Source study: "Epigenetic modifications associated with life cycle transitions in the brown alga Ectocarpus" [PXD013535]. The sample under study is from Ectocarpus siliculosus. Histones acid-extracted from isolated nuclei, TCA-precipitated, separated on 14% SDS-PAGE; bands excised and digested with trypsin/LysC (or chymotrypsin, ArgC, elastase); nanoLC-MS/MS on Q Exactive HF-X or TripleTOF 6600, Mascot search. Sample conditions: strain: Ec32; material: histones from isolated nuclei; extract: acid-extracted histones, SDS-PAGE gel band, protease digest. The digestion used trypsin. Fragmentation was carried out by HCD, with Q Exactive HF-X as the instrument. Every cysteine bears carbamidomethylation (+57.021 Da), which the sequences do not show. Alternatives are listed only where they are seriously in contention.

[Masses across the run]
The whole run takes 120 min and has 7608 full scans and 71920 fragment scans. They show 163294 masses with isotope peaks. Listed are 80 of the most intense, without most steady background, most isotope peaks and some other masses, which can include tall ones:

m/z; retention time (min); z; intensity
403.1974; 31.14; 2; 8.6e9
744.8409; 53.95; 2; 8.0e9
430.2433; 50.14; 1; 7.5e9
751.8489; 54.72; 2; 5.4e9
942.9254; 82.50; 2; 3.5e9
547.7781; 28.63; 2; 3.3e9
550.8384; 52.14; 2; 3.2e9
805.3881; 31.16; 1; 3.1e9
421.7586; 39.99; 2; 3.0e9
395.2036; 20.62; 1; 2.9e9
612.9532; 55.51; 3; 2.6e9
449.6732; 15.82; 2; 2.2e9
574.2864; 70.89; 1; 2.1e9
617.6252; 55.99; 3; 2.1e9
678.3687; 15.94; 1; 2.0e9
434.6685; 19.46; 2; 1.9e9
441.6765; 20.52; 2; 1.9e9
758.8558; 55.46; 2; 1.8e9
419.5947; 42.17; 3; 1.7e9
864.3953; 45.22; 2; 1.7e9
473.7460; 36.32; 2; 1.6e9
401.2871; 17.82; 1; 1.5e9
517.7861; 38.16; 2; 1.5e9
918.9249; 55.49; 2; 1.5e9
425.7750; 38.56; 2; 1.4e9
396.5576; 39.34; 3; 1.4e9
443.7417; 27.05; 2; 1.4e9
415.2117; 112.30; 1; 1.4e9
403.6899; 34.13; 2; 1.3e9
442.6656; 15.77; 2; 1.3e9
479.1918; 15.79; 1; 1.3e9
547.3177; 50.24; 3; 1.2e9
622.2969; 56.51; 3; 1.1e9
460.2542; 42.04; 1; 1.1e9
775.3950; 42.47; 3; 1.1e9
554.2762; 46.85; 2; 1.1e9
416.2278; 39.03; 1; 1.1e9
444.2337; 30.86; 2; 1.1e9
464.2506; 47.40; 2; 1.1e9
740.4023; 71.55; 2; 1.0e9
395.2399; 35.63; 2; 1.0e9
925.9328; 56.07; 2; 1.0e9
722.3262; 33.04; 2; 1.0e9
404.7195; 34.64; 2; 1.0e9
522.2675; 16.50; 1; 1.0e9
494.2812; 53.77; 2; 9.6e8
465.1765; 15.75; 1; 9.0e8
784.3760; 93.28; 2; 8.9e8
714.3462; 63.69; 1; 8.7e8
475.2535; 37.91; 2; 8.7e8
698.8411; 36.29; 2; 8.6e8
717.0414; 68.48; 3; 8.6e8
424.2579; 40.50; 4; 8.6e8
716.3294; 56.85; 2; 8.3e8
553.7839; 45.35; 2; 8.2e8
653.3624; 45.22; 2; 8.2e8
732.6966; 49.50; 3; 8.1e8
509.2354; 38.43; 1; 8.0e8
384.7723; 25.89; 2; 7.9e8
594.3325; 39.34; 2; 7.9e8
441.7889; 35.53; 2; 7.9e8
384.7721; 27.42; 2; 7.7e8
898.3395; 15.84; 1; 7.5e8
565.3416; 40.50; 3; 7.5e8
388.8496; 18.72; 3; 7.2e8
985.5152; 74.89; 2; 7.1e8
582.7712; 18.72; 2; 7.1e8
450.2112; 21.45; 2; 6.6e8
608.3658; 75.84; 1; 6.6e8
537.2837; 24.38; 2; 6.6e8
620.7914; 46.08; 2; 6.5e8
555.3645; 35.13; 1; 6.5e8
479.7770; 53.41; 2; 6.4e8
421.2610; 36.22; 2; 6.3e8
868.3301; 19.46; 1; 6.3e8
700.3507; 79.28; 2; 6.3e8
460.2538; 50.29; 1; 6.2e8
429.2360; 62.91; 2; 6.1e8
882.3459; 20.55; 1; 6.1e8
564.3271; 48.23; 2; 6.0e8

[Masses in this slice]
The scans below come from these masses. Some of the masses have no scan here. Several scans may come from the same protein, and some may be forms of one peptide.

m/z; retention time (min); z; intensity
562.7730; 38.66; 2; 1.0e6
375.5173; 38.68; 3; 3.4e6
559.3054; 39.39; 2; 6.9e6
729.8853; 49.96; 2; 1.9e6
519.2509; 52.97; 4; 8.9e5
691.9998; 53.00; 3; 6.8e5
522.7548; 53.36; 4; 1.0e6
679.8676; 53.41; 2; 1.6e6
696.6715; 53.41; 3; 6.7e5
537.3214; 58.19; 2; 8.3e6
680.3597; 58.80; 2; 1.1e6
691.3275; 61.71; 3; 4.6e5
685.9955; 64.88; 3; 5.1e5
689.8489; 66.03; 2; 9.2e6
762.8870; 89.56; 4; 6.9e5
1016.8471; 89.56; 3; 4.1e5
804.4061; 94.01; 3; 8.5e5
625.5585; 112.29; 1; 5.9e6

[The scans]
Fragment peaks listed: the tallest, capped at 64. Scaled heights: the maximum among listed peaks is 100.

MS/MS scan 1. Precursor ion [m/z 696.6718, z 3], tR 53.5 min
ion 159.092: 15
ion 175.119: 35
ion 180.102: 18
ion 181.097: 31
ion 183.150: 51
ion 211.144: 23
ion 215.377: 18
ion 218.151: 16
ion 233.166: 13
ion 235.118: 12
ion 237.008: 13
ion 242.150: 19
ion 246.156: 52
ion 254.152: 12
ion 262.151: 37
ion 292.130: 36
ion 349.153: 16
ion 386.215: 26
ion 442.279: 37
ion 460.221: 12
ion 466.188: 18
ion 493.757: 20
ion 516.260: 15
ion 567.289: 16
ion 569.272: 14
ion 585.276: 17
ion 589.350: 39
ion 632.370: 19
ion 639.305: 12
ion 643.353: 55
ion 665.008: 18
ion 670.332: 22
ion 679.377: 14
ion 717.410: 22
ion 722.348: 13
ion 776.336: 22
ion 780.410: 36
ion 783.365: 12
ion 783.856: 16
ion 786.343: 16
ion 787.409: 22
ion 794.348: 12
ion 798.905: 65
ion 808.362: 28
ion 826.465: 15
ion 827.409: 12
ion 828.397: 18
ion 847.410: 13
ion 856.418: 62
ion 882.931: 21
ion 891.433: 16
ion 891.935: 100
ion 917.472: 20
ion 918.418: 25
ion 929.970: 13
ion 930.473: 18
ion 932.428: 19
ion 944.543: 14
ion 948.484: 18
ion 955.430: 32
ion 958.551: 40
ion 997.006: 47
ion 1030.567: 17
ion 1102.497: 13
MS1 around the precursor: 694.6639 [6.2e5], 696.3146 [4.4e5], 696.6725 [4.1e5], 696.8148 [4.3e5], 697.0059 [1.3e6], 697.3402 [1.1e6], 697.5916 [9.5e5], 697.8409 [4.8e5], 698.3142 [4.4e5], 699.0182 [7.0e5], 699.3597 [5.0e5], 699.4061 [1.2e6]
Rank 1: LASIHTPEHFFIGCSD[+14.0157]SR
How sure: high
Protein: carbonic anhydrase (Esi_0368_0022, D8LLJ1)
Identified fragments: [(175.119, "y1"), (254.152, "b3-H2O"), (262.151, "y2"), (460.221, "y4-H2O"), (493.757, "b9(2+)"), (567.289, "b10(2+)"), (783.856, "y13(2+)"), (808.362, "y7"), (955.430, "y8"), (1102.497, "y9")]

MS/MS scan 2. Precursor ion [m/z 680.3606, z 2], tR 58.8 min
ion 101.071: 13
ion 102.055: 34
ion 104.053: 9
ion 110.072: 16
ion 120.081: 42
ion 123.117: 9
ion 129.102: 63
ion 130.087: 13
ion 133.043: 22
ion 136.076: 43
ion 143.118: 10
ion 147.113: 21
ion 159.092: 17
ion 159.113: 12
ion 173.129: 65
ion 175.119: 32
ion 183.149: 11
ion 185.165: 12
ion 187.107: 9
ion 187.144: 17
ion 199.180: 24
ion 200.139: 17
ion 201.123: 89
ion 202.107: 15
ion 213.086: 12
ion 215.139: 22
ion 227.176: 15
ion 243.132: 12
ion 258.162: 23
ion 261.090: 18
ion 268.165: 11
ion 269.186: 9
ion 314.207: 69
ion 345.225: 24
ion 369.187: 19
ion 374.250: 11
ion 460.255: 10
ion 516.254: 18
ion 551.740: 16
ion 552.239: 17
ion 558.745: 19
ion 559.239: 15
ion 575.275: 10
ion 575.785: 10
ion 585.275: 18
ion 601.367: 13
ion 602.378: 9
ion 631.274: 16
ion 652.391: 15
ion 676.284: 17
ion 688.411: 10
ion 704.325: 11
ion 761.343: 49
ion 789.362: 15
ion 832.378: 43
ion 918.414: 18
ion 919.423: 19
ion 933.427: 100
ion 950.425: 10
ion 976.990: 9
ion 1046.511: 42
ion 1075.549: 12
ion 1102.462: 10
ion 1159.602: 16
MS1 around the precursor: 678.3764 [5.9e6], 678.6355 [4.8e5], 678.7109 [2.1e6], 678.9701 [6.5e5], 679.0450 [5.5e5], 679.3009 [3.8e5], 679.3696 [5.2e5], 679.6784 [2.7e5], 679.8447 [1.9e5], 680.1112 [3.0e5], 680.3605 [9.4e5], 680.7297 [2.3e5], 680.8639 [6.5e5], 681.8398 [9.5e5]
Rank 1: SIIITAGEDDLGR
How sure: very high
Protein: Copper/zinc superoxide dismutase (putative, D7FM93)
Identified fragments: [(102.055, "immonium E"), (173.129, "a2"), (175.119, "y1"), (201.123, "b2"), (314.207, "b3"), (345.225, "y3"), (460.255, "y4"), (575.275, "y5"), (704.325, "y6"), (761.343, "y7"), (832.378, "y8"), (933.427, "y9"), (1046.511, "y10"), (1159.602, "y11")]

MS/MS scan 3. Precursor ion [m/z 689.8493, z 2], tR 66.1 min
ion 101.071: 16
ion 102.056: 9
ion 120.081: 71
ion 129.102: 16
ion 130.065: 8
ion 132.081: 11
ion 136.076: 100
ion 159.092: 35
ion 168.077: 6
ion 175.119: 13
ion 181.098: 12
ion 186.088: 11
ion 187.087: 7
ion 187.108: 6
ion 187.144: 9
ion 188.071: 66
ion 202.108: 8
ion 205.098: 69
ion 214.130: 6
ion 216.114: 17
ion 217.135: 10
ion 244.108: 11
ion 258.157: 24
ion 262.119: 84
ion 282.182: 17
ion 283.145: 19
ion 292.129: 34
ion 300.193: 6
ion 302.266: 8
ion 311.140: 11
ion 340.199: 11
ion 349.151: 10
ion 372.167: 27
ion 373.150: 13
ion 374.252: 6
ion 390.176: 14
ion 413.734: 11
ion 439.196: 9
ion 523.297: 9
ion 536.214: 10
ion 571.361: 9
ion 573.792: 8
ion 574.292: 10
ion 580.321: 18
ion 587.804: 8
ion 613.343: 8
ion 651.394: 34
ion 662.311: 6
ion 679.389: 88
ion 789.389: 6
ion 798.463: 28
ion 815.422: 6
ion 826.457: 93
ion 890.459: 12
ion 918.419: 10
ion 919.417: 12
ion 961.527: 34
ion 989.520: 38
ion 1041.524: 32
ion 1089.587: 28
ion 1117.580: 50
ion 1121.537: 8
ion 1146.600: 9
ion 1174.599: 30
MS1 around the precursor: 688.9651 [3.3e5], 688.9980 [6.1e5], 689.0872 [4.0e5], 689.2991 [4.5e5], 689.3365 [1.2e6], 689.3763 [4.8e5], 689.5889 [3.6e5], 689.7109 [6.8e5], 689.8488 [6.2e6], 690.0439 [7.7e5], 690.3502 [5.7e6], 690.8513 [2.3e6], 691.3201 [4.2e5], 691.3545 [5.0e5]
Rank 1: GFGEGAVMVARER
How sure: low
Protein: Centromere protein J C-terminal domain-containing protein (Esi_0010_0227, D8LC84), if the peptide is right
Identified fragments: [(102.056, "immonium E"), (120.081, "immonium F"), (175.119, "y1"), (187.087, "b2-H2O"), (205.098, "b2"), (244.108, "b3-H2O"), (262.119, "b3"), (373.150, "b4-H2O"), (587.804, "y11(2+)"), (613.343, "y5-NH3"), (1117.580, "y10"), (1174.599, "y11")]

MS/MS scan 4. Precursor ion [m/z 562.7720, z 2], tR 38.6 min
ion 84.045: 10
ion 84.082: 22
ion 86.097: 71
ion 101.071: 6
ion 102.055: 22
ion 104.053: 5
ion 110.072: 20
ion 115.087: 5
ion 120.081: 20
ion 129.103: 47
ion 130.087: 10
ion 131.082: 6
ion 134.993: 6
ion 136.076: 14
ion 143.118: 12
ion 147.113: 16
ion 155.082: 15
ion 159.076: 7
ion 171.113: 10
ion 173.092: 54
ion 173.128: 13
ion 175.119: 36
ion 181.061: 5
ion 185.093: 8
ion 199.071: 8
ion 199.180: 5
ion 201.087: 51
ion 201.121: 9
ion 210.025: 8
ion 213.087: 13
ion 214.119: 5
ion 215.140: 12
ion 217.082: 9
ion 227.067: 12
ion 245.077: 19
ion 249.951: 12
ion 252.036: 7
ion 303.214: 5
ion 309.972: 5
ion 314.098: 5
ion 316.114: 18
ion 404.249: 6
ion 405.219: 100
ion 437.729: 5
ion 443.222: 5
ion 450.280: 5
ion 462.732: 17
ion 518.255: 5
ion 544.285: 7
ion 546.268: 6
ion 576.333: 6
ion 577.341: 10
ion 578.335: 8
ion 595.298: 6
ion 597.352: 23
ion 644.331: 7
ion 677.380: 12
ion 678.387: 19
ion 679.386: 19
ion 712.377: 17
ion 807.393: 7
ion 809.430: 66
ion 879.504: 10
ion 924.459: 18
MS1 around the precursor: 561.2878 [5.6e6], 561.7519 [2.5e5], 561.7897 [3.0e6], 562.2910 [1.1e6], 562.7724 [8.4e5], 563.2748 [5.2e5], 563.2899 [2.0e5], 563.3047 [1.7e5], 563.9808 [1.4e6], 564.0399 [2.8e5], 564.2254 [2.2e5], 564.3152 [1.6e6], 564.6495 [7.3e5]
Rank 1: AEDPDFFKR
How sure: very high
Protein: carbonic anhydrase (Esi_0368_0022, D8LLJ1)
Identified fragments: [(84.045, "immonium E-H2O"), (84.082, "immonium K-NH3"), (102.055, "immonium E"), (120.081, "immonium F"), (173.092, "a2"), (175.119, "y1"), (185.093, "internal-DP-CO"), (201.087, "b2"), (213.087, "internal-DP"), (217.082, "internal-ED-CO"), (227.067, "internal-ED-H2O"), (245.077, "internal-ED"), (303.214, "y2"), (316.114, "b3"), (405.219, "y6(2+)"), (450.280, "y3"), (462.732, "y7(2+)"), (597.352, "y4"), (712.377, "y5"), (809.430, "y6"), (924.459, "y7")]

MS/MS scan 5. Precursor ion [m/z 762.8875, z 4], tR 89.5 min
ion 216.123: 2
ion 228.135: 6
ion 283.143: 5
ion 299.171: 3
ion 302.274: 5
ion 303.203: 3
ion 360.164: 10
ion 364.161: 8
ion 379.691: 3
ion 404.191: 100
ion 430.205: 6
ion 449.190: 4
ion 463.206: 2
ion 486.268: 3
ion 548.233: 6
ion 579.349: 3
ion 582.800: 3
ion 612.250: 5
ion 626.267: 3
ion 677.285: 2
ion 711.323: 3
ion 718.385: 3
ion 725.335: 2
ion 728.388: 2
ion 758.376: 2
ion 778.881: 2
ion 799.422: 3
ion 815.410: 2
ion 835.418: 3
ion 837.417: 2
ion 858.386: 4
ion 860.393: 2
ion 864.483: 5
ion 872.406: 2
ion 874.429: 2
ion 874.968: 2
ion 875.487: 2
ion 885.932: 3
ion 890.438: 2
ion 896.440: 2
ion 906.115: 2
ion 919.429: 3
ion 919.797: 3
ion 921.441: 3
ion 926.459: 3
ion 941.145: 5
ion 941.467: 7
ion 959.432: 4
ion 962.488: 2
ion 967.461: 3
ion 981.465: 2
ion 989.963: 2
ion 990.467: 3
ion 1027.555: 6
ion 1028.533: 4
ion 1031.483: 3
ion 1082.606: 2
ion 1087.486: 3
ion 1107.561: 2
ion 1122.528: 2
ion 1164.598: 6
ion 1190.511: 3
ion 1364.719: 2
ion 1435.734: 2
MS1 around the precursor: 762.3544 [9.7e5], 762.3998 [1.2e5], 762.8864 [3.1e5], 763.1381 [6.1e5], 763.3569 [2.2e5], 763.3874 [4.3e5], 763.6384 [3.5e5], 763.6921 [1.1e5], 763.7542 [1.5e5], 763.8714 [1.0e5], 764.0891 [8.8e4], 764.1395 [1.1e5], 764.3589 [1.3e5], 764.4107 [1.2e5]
Rank 1: NIANQFM[+15.9949]HNDVSILASLHYAVDYLGVK
How sure: high
Protein: carbonic anhydrase (Esi_0368_0022, D8LLJ1)
Identified fragments: [(228.135, "b2"), (299.171, "b3"), (303.203, "y3"), (579.349, "y5"), (582.800, "y10(2+)"), (718.385, "y13(2+)"), (758.376, "prec-H2O(4+)"), (864.483, "y8"), (874.968, "y16(2+)"), (941.145, "y25(3+)"), (1027.555, "y9"), (1107.561, "y20(2+)"), (1164.598, "y10"), (1364.719, "y12"), (1435.734, "y13")]

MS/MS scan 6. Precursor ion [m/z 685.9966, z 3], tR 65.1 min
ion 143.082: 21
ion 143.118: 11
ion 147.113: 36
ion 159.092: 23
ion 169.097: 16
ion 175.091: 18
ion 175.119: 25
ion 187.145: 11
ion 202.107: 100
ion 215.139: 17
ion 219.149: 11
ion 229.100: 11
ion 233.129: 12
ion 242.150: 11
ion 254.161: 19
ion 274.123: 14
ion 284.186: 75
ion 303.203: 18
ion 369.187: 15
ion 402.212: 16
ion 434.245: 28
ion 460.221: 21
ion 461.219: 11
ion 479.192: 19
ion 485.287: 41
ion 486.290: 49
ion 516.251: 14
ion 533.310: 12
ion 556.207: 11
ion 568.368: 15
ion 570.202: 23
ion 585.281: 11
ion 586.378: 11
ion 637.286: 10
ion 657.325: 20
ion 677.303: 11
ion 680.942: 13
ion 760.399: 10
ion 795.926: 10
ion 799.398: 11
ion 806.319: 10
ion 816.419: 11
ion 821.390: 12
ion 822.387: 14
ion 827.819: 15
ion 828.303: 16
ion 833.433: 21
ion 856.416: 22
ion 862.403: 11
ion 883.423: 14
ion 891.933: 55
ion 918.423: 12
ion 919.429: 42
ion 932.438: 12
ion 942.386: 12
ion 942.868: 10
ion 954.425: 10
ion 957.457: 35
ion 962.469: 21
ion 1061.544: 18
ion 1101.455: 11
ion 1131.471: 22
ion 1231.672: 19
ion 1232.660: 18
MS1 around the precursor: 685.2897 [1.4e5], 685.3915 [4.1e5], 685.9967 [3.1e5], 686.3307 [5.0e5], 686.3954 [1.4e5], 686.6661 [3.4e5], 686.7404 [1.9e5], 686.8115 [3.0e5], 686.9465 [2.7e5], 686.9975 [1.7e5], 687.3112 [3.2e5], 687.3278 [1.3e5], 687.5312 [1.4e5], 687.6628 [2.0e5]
Rank 1: AAMANNDHGLVENWVMGVK
How sure: very high
Protein: carbonic anhydrase (Esi_0368_0022, D8LLJ1)
Identified fragments: [(143.082, "b2"), (147.113, "y1"), (159.092, "immonium W"), (274.123, "b3"), (303.203, "y3"), (434.245, "y4"), (533.310, "y5"), (799.398, "y14(2+)"), (816.419, "y7-NH3"), (833.433, "y7"), (856.416, "y15(2+)"), (883.423, "y16-NH3(2+)"), (891.933, "y16(2+)"), (957.457, "y17(2+)"), (962.469, "y8"), (1061.544, "y9")]

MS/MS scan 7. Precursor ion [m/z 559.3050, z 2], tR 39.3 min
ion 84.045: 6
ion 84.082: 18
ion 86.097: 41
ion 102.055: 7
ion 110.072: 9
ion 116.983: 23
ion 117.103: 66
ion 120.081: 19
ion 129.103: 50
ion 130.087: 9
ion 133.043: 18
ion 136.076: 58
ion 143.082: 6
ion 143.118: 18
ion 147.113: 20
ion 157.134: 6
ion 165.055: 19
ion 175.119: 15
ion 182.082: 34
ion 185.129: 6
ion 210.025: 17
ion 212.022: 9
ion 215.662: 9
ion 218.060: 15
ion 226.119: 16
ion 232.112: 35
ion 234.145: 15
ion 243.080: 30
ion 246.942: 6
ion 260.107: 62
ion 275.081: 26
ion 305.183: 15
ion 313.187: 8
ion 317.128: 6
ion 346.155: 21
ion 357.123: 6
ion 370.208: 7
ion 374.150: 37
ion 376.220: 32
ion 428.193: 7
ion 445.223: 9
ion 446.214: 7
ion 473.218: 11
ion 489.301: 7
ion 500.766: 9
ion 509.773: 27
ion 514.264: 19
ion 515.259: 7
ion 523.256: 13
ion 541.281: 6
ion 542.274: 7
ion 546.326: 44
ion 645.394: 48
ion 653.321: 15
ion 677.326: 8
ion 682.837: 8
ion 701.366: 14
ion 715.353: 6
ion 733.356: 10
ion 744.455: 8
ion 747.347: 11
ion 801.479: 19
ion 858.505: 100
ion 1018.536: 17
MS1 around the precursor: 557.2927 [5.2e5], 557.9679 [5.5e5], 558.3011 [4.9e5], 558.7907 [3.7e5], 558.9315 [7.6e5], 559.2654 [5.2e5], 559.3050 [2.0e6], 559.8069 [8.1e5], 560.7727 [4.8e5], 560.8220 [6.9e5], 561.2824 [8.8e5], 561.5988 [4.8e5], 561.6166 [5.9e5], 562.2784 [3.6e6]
Rank 1: VCGGVVGIAASK
How sure: very high
Protein: Copper/zinc superoxide dismutase (putative, D7FM93)
Identified fragments: [(84.082, "immonium K-NH3"), (86.097, "immonium L/I"), (129.103, "y1-H2O"), (130.087, "y1-NH3"), (133.043, "immonium C(cam)"), (143.082, "internal-AA"), (147.113, "y1"), (157.134, "internal-IA-CO"), (185.129, "internal-IA"), (218.060, "internal-CG"), (232.112, "a2"), (234.145, "y2"), (260.107, "b2"), (275.081, "internal-CGG"), (305.183, "y3"), (313.187, "internal-GGVV"), (317.128, "b3"), (346.155, "a4"), (374.150, "b4"), (376.220, "y4"), (445.223, "a5"), (473.218, "b5"), (489.301, "y5"), (500.766, "y11-H2O(2+)"), (509.773, "y11(2+)"), (546.326, "y6"), (645.394, "y7"), (801.479, "y9"), (858.505, "y10"), (1018.536, "y11")]

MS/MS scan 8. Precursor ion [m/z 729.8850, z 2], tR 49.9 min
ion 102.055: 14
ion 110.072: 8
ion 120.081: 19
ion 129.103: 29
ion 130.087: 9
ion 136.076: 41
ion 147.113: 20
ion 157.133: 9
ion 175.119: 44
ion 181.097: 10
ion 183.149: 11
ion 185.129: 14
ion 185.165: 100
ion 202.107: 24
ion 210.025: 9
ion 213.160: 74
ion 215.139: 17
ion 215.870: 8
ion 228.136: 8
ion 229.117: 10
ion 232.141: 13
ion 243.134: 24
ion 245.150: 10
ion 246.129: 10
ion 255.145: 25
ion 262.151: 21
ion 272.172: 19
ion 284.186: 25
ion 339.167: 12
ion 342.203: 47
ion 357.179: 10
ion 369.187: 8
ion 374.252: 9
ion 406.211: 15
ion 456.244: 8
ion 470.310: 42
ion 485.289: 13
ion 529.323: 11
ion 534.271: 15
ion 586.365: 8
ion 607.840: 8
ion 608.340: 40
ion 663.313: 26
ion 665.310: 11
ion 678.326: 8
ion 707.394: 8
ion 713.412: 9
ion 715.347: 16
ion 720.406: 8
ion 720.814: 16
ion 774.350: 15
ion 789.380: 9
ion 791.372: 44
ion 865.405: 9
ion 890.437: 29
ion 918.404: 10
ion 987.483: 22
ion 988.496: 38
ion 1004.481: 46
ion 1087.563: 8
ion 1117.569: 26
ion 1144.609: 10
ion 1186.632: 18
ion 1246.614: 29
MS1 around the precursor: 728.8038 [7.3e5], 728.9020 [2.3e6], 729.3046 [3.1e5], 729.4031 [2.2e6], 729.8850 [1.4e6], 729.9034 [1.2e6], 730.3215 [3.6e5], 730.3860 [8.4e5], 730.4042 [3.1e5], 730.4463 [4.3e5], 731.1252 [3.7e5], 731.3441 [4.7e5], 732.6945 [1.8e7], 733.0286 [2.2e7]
Rank 1: LVELNVQEQCVK
How sure: very high
Protein: carbonic anhydrase (Esi_0368_0022, D8LLJ1)
Identified fragments: [(102.055, "immonium E"), (129.103, "y1-H2O"), (130.087, "y1-NH3"), (147.113, "y1"), (185.165, "a2"), (213.160, "b2"), (339.167, "internal-ELN-H2O"), (342.203, "b3"), (357.179, "internal-ELN"), (406.211, "y3"), (456.244, "internal-VELN"), (534.271, "y4"), (663.313, "y5"), (774.350, "y6-NH3"), (791.372, "y6"), (890.437, "y7"), (1004.481, "y8"), (1117.569, "y9"), (1246.614, "y10")]

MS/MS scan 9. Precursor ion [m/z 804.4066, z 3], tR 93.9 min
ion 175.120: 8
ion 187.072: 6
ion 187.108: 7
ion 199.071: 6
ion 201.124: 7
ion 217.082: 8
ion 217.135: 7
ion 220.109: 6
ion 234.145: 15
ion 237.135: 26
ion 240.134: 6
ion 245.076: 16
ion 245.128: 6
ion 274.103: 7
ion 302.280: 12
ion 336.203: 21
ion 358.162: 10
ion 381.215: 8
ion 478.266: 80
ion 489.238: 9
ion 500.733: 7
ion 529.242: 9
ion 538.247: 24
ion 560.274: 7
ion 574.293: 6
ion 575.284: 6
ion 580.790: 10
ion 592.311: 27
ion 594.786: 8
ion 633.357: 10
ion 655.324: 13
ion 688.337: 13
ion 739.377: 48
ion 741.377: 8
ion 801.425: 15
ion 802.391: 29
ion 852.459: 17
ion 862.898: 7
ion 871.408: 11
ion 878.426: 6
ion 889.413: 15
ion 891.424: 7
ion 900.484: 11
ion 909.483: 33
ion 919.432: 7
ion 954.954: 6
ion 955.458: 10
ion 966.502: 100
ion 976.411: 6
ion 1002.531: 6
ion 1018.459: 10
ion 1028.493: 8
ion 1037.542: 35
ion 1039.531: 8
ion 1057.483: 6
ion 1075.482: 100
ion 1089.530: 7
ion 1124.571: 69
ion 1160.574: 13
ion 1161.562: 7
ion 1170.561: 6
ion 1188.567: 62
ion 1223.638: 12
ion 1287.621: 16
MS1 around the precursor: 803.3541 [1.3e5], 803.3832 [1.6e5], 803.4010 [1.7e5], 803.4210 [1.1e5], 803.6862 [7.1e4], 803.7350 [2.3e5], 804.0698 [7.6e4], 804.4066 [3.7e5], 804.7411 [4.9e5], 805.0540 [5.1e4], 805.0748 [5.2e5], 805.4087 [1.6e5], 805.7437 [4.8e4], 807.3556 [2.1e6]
Rank 1: VHVFGDFSEGLVSAGGIFNPFSK
How sure: very high
Protein: Copper/zinc superoxide dismutase (putative, D7FM93)
Identified fragments: [(187.072, "internal-EG"), (187.108, "internal-VS"), (199.071, "internal-SE-H2O"), (217.082, "internal-SE"), (217.135, "internal-PF-CO"), (234.145, "y2"), (237.135, "b2"), (245.128, "internal-PF"), (274.103, "internal-SEG"), (336.203, "b3"), (381.215, "y3"), (478.266, "y4"), (500.733, "b9-H2O(2+)"), (529.242, "b10-H2O(2+)"), (538.247, "b10(2+)"), (574.293, "y5-H2O"), (575.284, "y5-NH3"), (592.311, "y5"), (594.786, "b11(2+)"), (655.324, "b6"), (739.377, "y6"), (802.391, "b7"), (852.459, "y7"), (871.408, "b8-H2O"), (889.413, "b8"), (909.483, "y8"), (966.502, "y9"), (1018.459, "b9"), (1037.542, "y10"), (1057.483, "b10-H2O"), (1075.482, "b10"), (1089.530, "b21(2+)"), (1124.571, "y11"), (1160.574, "a11"), (1170.561, "b11-H2O"), (1188.567, "b11"), (1223.638, "y12"), (1287.621, "b12")]

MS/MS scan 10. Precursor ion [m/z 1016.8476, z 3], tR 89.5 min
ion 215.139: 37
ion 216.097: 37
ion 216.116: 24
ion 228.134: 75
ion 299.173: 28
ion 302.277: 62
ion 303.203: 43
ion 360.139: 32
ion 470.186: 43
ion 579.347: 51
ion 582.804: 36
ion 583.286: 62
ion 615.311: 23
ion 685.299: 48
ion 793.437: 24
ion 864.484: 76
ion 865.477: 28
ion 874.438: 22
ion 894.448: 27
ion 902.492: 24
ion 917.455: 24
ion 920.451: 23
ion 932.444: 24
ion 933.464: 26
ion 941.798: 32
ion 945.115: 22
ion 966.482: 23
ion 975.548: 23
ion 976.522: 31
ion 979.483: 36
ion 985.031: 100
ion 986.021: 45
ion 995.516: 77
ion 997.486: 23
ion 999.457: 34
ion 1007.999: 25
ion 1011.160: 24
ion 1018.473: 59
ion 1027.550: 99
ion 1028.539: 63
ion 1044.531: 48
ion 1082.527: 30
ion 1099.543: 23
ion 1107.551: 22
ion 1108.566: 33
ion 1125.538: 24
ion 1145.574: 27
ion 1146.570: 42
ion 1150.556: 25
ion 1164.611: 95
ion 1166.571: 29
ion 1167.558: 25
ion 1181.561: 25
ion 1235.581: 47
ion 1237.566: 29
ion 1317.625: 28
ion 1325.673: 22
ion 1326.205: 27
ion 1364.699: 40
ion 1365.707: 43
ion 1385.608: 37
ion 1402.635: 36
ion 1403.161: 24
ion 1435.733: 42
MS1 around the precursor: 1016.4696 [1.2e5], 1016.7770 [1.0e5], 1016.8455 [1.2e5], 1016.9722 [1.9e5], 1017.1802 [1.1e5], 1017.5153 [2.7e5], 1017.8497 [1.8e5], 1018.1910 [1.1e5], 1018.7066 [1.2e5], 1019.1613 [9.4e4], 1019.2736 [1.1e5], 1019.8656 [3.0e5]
The same neutral mass as scan 5, at another charge and at about the same time. Shared peaks include that scan's y3, y5, y8, y9, y10, y10(2+), y12 and y13.
Rank 1: NIANQFM[+15.9949]HNDVSILASLHYAVDYLGVK
How sure: high
Protein: carbonic anhydrase (Esi_0368_0022, D8LLJ1)
Identified fragments: [(228.134, "b2"), (299.173, "b3"), (303.203, "y3"), (579.347, "y5"), (582.804, "y10(2+)"), (685.299, "b12-H2O(2+)"), (793.437, "y7"), (864.484, "y8"), (917.455, "y24(3+)"), (995.516, "prec-CH4SO(3+)"), (1011.160, "prec-NH3(3+)"), (1027.550, "y9"), (1164.611, "y10"), (1235.581, "b22(2+)"), (1364.699, "y12"), (1365.707, "y12 M+1"), (1435.733, "y13")]

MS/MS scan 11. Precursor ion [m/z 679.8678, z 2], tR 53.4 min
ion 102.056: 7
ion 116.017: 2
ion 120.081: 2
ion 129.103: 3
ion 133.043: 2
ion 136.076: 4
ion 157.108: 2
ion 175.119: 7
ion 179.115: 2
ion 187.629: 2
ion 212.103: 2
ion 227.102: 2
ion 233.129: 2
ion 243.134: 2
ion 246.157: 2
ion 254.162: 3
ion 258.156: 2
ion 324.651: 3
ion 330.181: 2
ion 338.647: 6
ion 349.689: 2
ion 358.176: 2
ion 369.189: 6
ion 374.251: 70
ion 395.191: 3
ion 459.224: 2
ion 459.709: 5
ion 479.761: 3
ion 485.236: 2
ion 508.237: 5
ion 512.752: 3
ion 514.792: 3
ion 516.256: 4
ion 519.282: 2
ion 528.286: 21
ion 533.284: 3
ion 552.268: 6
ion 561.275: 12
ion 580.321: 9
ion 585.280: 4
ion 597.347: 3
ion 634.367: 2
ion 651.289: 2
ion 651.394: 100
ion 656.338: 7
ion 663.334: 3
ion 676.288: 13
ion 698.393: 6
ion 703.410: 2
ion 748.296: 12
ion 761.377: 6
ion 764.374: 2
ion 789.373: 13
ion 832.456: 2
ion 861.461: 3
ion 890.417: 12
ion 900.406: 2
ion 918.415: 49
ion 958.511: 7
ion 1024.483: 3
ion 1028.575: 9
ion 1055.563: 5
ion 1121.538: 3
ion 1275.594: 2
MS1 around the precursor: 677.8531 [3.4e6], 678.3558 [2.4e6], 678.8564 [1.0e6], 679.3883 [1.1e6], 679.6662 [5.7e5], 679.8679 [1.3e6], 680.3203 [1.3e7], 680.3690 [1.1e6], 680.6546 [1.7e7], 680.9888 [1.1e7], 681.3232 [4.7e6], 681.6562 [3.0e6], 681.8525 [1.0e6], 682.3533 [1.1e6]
Rank 1: GTATPVESLTIGGR
How sure: high
Protein: WSC domain-containing protein (Esi_0174_0067, D8LGP4)
Identified fragments: [(102.056, "immonium E"), (157.108, "y1-H2O"), (175.119, "y1"), (212.103, "b3-H2O"), (514.792, "y10(2+)"), (703.410, "y7"), (832.456, "y8"), (1028.575, "y10")]

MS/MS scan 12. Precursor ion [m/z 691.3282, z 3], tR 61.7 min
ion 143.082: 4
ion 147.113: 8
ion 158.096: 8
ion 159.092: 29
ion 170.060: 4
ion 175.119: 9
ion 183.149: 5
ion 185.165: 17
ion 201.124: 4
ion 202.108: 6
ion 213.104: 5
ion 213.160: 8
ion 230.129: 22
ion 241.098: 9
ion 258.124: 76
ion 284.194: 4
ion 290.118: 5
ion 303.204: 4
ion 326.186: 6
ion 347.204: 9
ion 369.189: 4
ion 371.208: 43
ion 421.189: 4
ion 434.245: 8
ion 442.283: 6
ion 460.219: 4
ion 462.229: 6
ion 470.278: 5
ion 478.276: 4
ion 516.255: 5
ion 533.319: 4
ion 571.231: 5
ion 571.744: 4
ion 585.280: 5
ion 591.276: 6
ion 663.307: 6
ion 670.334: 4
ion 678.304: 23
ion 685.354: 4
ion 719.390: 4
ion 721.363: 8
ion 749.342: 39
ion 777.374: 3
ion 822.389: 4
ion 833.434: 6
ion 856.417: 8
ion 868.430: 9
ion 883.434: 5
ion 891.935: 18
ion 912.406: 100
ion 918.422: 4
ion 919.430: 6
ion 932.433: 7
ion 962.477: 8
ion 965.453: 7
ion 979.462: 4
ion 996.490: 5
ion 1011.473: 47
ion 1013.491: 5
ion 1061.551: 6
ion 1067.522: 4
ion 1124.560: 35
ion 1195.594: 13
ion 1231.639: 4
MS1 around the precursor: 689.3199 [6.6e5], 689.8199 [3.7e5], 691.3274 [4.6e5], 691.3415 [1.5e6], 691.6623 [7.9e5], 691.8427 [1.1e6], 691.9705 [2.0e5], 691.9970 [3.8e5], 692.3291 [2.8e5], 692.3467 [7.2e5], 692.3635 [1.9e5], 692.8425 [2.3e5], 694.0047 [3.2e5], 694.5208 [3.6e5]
Against scan 6, the neutral mass is about 15.99 Da heavier. Recurring here: that scan's y3, y4, y5, y7, y8, y9, y15(2+) and y16(2+). Moved by the same mass, divided by the ion's charge: that scan's b3 to 290.118, y17(2+) to 965.453.
Rank 1: AAM[+15.9949]ANNDHGLVENWVMGVK
How sure: very high
Protein: carbonic anhydrase (Esi_0368_0022, D8LLJ1)
Identified fragments: [(143.082, "b2"), (147.113, "y1"), (159.092, "immonium W"), (290.118, "b3"), (303.204, "y3"), (434.245, "y4"), (533.319, "y5"), (571.231, "b6-H2O"), (719.390, "y6"), (833.434, "y7"), (856.417, "y15(2+)"), (883.434, "y16-NH3(2+)"), (891.935, "y16(2+)"), (962.477, "y8"), (965.453, "y17(2+)"), (1061.551, "y9"), (1231.639, "y11")]
Likely interfering peptide: WALVYASEDATR, charge 2, m/z 691.34; its peaks: y1 175.119, b2 258.124, y3 347.204, b3 371.208, y4 462.229, b4 470.278, y5 591.276, y6 678.304, y7 749.342, y8 912.406, y9 1011.473, y10 1124.560, y11 1195.594

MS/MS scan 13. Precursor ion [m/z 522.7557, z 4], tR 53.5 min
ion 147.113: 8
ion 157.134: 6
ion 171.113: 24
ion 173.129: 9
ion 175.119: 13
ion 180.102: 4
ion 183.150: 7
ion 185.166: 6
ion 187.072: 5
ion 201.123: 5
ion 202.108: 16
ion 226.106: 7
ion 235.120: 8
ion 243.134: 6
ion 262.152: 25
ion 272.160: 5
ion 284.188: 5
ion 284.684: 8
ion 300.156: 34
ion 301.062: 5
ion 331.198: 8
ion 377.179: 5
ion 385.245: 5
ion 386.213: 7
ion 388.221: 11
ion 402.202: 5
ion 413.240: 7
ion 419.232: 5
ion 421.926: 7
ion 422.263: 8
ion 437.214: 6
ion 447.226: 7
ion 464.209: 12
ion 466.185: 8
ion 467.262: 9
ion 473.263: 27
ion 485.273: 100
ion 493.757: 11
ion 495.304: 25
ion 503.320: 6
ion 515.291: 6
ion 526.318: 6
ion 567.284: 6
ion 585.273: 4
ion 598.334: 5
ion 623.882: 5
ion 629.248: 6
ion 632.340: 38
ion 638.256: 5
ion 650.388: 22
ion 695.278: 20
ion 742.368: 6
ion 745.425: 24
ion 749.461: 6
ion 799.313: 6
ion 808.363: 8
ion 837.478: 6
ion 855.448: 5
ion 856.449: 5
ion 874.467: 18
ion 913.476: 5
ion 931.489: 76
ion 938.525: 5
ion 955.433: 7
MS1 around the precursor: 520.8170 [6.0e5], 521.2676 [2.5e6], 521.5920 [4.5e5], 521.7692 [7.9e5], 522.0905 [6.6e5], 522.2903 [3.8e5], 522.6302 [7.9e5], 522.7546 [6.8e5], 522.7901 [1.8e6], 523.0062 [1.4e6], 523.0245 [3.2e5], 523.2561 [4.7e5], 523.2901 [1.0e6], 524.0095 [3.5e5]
The same neutral mass as scan 1, at another charge and at about the same time. The peaks in common include scan 1's b9(2+), y1, y2, y7 and y8.
Rank 1: LASIHTPEHFFIGCSD[+14.0157]SR
How sure: moderate
Next best: LASIHTPEHFFIGCSDSR[+14.0157], very low
Protein: carbonic anhydrase (Esi_0368_0022, D8LLJ1)
Identified fragments for the first candidate: [(157.134, "a2"), (175.119, "y1"), (262.152, "y2"), (272.160, "b3"), (385.245, "b4"), (493.757, "b9(2+)"), (638.256, "y5"), (695.278, "y6"), (808.363, "y7"), (955.433, "y8")]

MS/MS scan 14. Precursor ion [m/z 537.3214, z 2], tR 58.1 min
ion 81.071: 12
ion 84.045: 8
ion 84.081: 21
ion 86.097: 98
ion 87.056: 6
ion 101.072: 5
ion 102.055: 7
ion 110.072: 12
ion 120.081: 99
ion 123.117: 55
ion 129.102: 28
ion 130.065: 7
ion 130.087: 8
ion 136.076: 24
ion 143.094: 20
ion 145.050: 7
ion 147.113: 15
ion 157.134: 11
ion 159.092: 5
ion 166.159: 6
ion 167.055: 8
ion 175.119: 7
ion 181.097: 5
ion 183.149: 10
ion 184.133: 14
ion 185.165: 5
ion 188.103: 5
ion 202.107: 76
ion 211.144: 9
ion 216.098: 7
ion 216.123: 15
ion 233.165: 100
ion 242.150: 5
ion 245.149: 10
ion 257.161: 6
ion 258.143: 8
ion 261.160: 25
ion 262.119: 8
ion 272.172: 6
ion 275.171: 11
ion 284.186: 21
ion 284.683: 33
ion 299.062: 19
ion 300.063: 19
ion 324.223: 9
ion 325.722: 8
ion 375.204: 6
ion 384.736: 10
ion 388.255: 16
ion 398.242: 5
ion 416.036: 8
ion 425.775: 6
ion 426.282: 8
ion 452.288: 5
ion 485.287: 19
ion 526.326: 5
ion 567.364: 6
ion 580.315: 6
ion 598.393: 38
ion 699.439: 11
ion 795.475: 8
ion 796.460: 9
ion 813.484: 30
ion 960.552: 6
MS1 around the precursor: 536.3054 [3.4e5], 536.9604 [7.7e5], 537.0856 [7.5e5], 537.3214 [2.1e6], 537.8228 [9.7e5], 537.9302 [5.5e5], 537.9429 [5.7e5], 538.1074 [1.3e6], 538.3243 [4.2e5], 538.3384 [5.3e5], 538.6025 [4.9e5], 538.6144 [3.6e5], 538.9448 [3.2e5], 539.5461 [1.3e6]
Rank 1: LFNTPILQK
How sure: very high
Protein: carbonic anhydrase (Esi_0368_0022, D8LLJ1)
Identified fragments: [(84.045, "immonium Q-NH3"), (84.081, "immonium K-NH3"), (86.097, "immonium L/I"), (87.056, "immonium N"), (101.072, "immonium Q"), (120.081, "immonium F"), (129.102, "y1-H2O"), (130.087, "y1-NH3"), (147.113, "y1"), (183.149, "internal-PI-CO"), (188.103, "internal-NT-CO"), (211.144, "internal-PI"), (216.098, "internal-NT"), (233.165, "a2"), (242.150, "internal-LQ"), (257.161, "y2-H2O"), (258.143, "y2-NH3"), (261.160, "b2"), (262.119, "internal-FN"), (275.171, "y2"), (375.204, "b3"), (388.255, "y3"), (398.242, "y7-H2O(2+)"), (452.288, "internal-PILQ"), (598.393, "y5"), (699.439, "y6"), (795.475, "y7-H2O"), (796.460, "y7-NH3"), (813.484, "y7"), (960.552, "y8")]

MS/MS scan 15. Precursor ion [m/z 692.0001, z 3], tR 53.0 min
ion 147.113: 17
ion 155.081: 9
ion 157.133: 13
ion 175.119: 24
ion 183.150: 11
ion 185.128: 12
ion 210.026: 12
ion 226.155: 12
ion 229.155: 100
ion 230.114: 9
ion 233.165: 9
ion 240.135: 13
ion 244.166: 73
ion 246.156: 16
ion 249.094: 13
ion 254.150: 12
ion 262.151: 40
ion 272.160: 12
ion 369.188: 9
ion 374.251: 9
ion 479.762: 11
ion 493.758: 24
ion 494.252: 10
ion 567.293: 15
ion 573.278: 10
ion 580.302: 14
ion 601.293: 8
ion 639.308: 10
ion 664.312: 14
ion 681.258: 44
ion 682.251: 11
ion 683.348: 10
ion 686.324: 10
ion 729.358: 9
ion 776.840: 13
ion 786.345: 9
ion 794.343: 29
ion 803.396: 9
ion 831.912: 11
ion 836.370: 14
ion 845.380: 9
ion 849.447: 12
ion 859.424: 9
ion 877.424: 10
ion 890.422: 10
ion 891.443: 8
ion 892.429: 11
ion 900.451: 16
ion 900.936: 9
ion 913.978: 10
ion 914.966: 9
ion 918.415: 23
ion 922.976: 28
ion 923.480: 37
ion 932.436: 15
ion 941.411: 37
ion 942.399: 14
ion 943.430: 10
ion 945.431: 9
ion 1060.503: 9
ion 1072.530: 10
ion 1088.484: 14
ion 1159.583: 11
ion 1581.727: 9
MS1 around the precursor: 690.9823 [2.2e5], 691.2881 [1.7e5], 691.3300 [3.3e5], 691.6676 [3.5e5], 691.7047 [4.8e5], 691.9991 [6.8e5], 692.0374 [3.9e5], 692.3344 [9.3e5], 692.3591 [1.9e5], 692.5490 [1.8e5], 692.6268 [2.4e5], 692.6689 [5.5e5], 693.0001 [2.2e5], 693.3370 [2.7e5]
Compared with scan 1, the neutral mass is about 14.02 Da lighter. Shared peaks include scan 1's b9(2+), b10(2+), y1 and y2. Shifted by that mass, divided by the ion's charge: scan 1's y7 to 794.343, y8 to 941.411, y9 to 1088.484, y13(2+) to 776.840.
Rank 1: LASIHTPEHFFIGCSDSR
How sure: very high
Protein: carbonic anhydrase (Esi_0368_0022, D8LLJ1)
Identified fragments: [(157.133, "a2"), (175.119, "y1"), (185.128, "b2"), (244.166, "a3"), (254.150, "b3-H2O"), (262.151, "y2"), (272.160, "b3"), (493.758, "b9(2+)"), (567.293, "b10(2+)"), (681.258, "y6"), (686.324, "prec-NH3(3+)"), (776.840, "y13(2+)"), (794.343, "y7"), (836.370, "y14-H2O(2+)"), (845.380, "y14(2+)"), (849.447, "b8"), (941.411, "y8"), (945.431, "y16(2+)"), (1088.484, "y9")]

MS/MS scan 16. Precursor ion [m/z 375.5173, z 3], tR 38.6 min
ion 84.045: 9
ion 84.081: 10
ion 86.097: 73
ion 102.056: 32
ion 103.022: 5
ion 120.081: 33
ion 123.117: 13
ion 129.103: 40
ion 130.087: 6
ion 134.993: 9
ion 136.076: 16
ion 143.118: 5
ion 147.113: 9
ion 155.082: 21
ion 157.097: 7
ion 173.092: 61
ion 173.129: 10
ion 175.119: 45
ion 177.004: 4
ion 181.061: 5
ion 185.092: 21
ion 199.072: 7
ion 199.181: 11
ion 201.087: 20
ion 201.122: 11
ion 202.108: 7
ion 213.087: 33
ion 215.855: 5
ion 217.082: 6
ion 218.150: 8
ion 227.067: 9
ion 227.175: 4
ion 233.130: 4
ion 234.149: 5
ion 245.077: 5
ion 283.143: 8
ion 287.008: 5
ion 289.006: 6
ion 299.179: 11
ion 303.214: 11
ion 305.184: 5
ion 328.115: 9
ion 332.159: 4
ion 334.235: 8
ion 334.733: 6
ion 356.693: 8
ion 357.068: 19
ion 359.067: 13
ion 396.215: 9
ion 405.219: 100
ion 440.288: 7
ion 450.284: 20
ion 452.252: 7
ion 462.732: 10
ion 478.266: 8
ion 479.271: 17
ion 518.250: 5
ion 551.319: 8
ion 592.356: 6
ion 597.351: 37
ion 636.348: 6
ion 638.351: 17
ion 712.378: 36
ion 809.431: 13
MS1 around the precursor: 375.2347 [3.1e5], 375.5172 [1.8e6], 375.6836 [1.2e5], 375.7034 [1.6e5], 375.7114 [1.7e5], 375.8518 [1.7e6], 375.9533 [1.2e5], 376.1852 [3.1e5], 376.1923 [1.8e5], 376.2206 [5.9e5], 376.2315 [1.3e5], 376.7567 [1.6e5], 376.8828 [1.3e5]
The same neutral mass as scan 4, in a different charge state and at about the same time. Recurring here: that scan's y1, y2, y3, y4, y5, y6, y6(2+) and y7(2+).
Rank 1: AEDPDFFKR
How sure: very high
Protein: carbonic anhydrase (Esi_0368_0022, D8LLJ1)
Identified fragments: [(84.045, "immonium E-H2O"), (84.081, "immonium K-NH3"), (102.056, "immonium E"), (120.081, "immonium F"), (173.092, "a2"), (175.119, "y1"), (185.092, "internal-DP-CO"), (201.087, "b2"), (213.087, "internal-DP"), (217.082, "internal-ED-CO"), (227.067, "internal-ED-H2O"), (245.077, "internal-ED"), (299.179, "y4(2+)"), (303.214, "y2"), (328.115, "internal-DPD"), (356.693, "y5(2+)"), (396.215, "y6-H2O(2+)"), (405.219, "y6(2+)"), (450.284, "y3"), (462.732, "y7(2+)"), (518.250, "y8-H2O(2+)"), (597.351, "y4"), (712.378, "y5"), (809.431, "y6")]

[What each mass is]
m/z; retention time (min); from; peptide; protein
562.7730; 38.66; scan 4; AEDPDFFKR; carbonic anhydrase (D8LLJ1)
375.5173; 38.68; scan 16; AEDPDFFKR; carbonic anhydrase (D8LLJ1)
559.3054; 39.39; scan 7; VCGGVVGIAASK; putative
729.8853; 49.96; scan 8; LVELNVQEQCVK; carbonic anhydrase (D8LLJ1)
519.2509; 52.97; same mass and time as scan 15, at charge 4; LASIHTPEHFFIGCSDSR; carbonic anhydrase (D8LLJ1)
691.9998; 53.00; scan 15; LASIHTPEHFFIGCSDSR; carbonic anhydrase (D8LLJ1)
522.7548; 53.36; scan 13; LASIHTPEHFFIGCSD[+14.0157]SR (site uncertain); carbonic anhydrase (D8LLJ1)
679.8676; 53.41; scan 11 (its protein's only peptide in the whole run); GTATPVESLTIGGR; WSC domain-containing protein (D8LGP4) (rests on one peptide)
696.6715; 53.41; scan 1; LASIHTPEHFFIGCSD[+14.0157]SR; carbonic anhydrase (D8LLJ1)
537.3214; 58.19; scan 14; LFNTPILQK; carbonic anhydrase (D8LLJ1)
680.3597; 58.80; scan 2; SIIITAGEDDLGR; putative
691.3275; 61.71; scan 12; AAM[+15.9949]ANNDHGLVENWVMGVK; carbonic anhydrase (D8LLJ1)
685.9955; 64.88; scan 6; AAMANNDHGLVENWVMGVK; carbonic anhydrase (D8LLJ1)
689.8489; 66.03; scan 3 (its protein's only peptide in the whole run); GFGEGAVMVARER (only a guess); Centromere protein J C-terminal domain-containing protein (D8LC84), if the peptide is right (rests on one peptide)
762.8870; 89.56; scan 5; NIANQFM[+15.9949]HNDVSILASLHYAVDYLGVK; carbonic anhydrase (D8LLJ1)
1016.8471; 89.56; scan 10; NIANQFM[+15.9949]HNDVSILASLHYAVDYLGVK; carbonic anhydrase (D8LLJ1)
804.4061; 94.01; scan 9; VHVFGDFSEGLVSAGGIFNPFSK; putative
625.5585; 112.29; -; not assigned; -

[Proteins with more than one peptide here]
- Scans 1, 4, 5, 6, 8, 10, 12, 13, 14, 15 and 16: 6 peptides of carbonic anhydrase (Esi_0368_0022, D8LLJ1). These scans cover residues 194-220, 239-265, 280-298 and 321-341 of its 393 residues.
- Scans 2, 7 and 9: 3 peptides of Copper/zinc superoxide dismutase (putative, D7FM93). These scans cover residues 8-30, 77-89 and 105-116 of its 116 residues.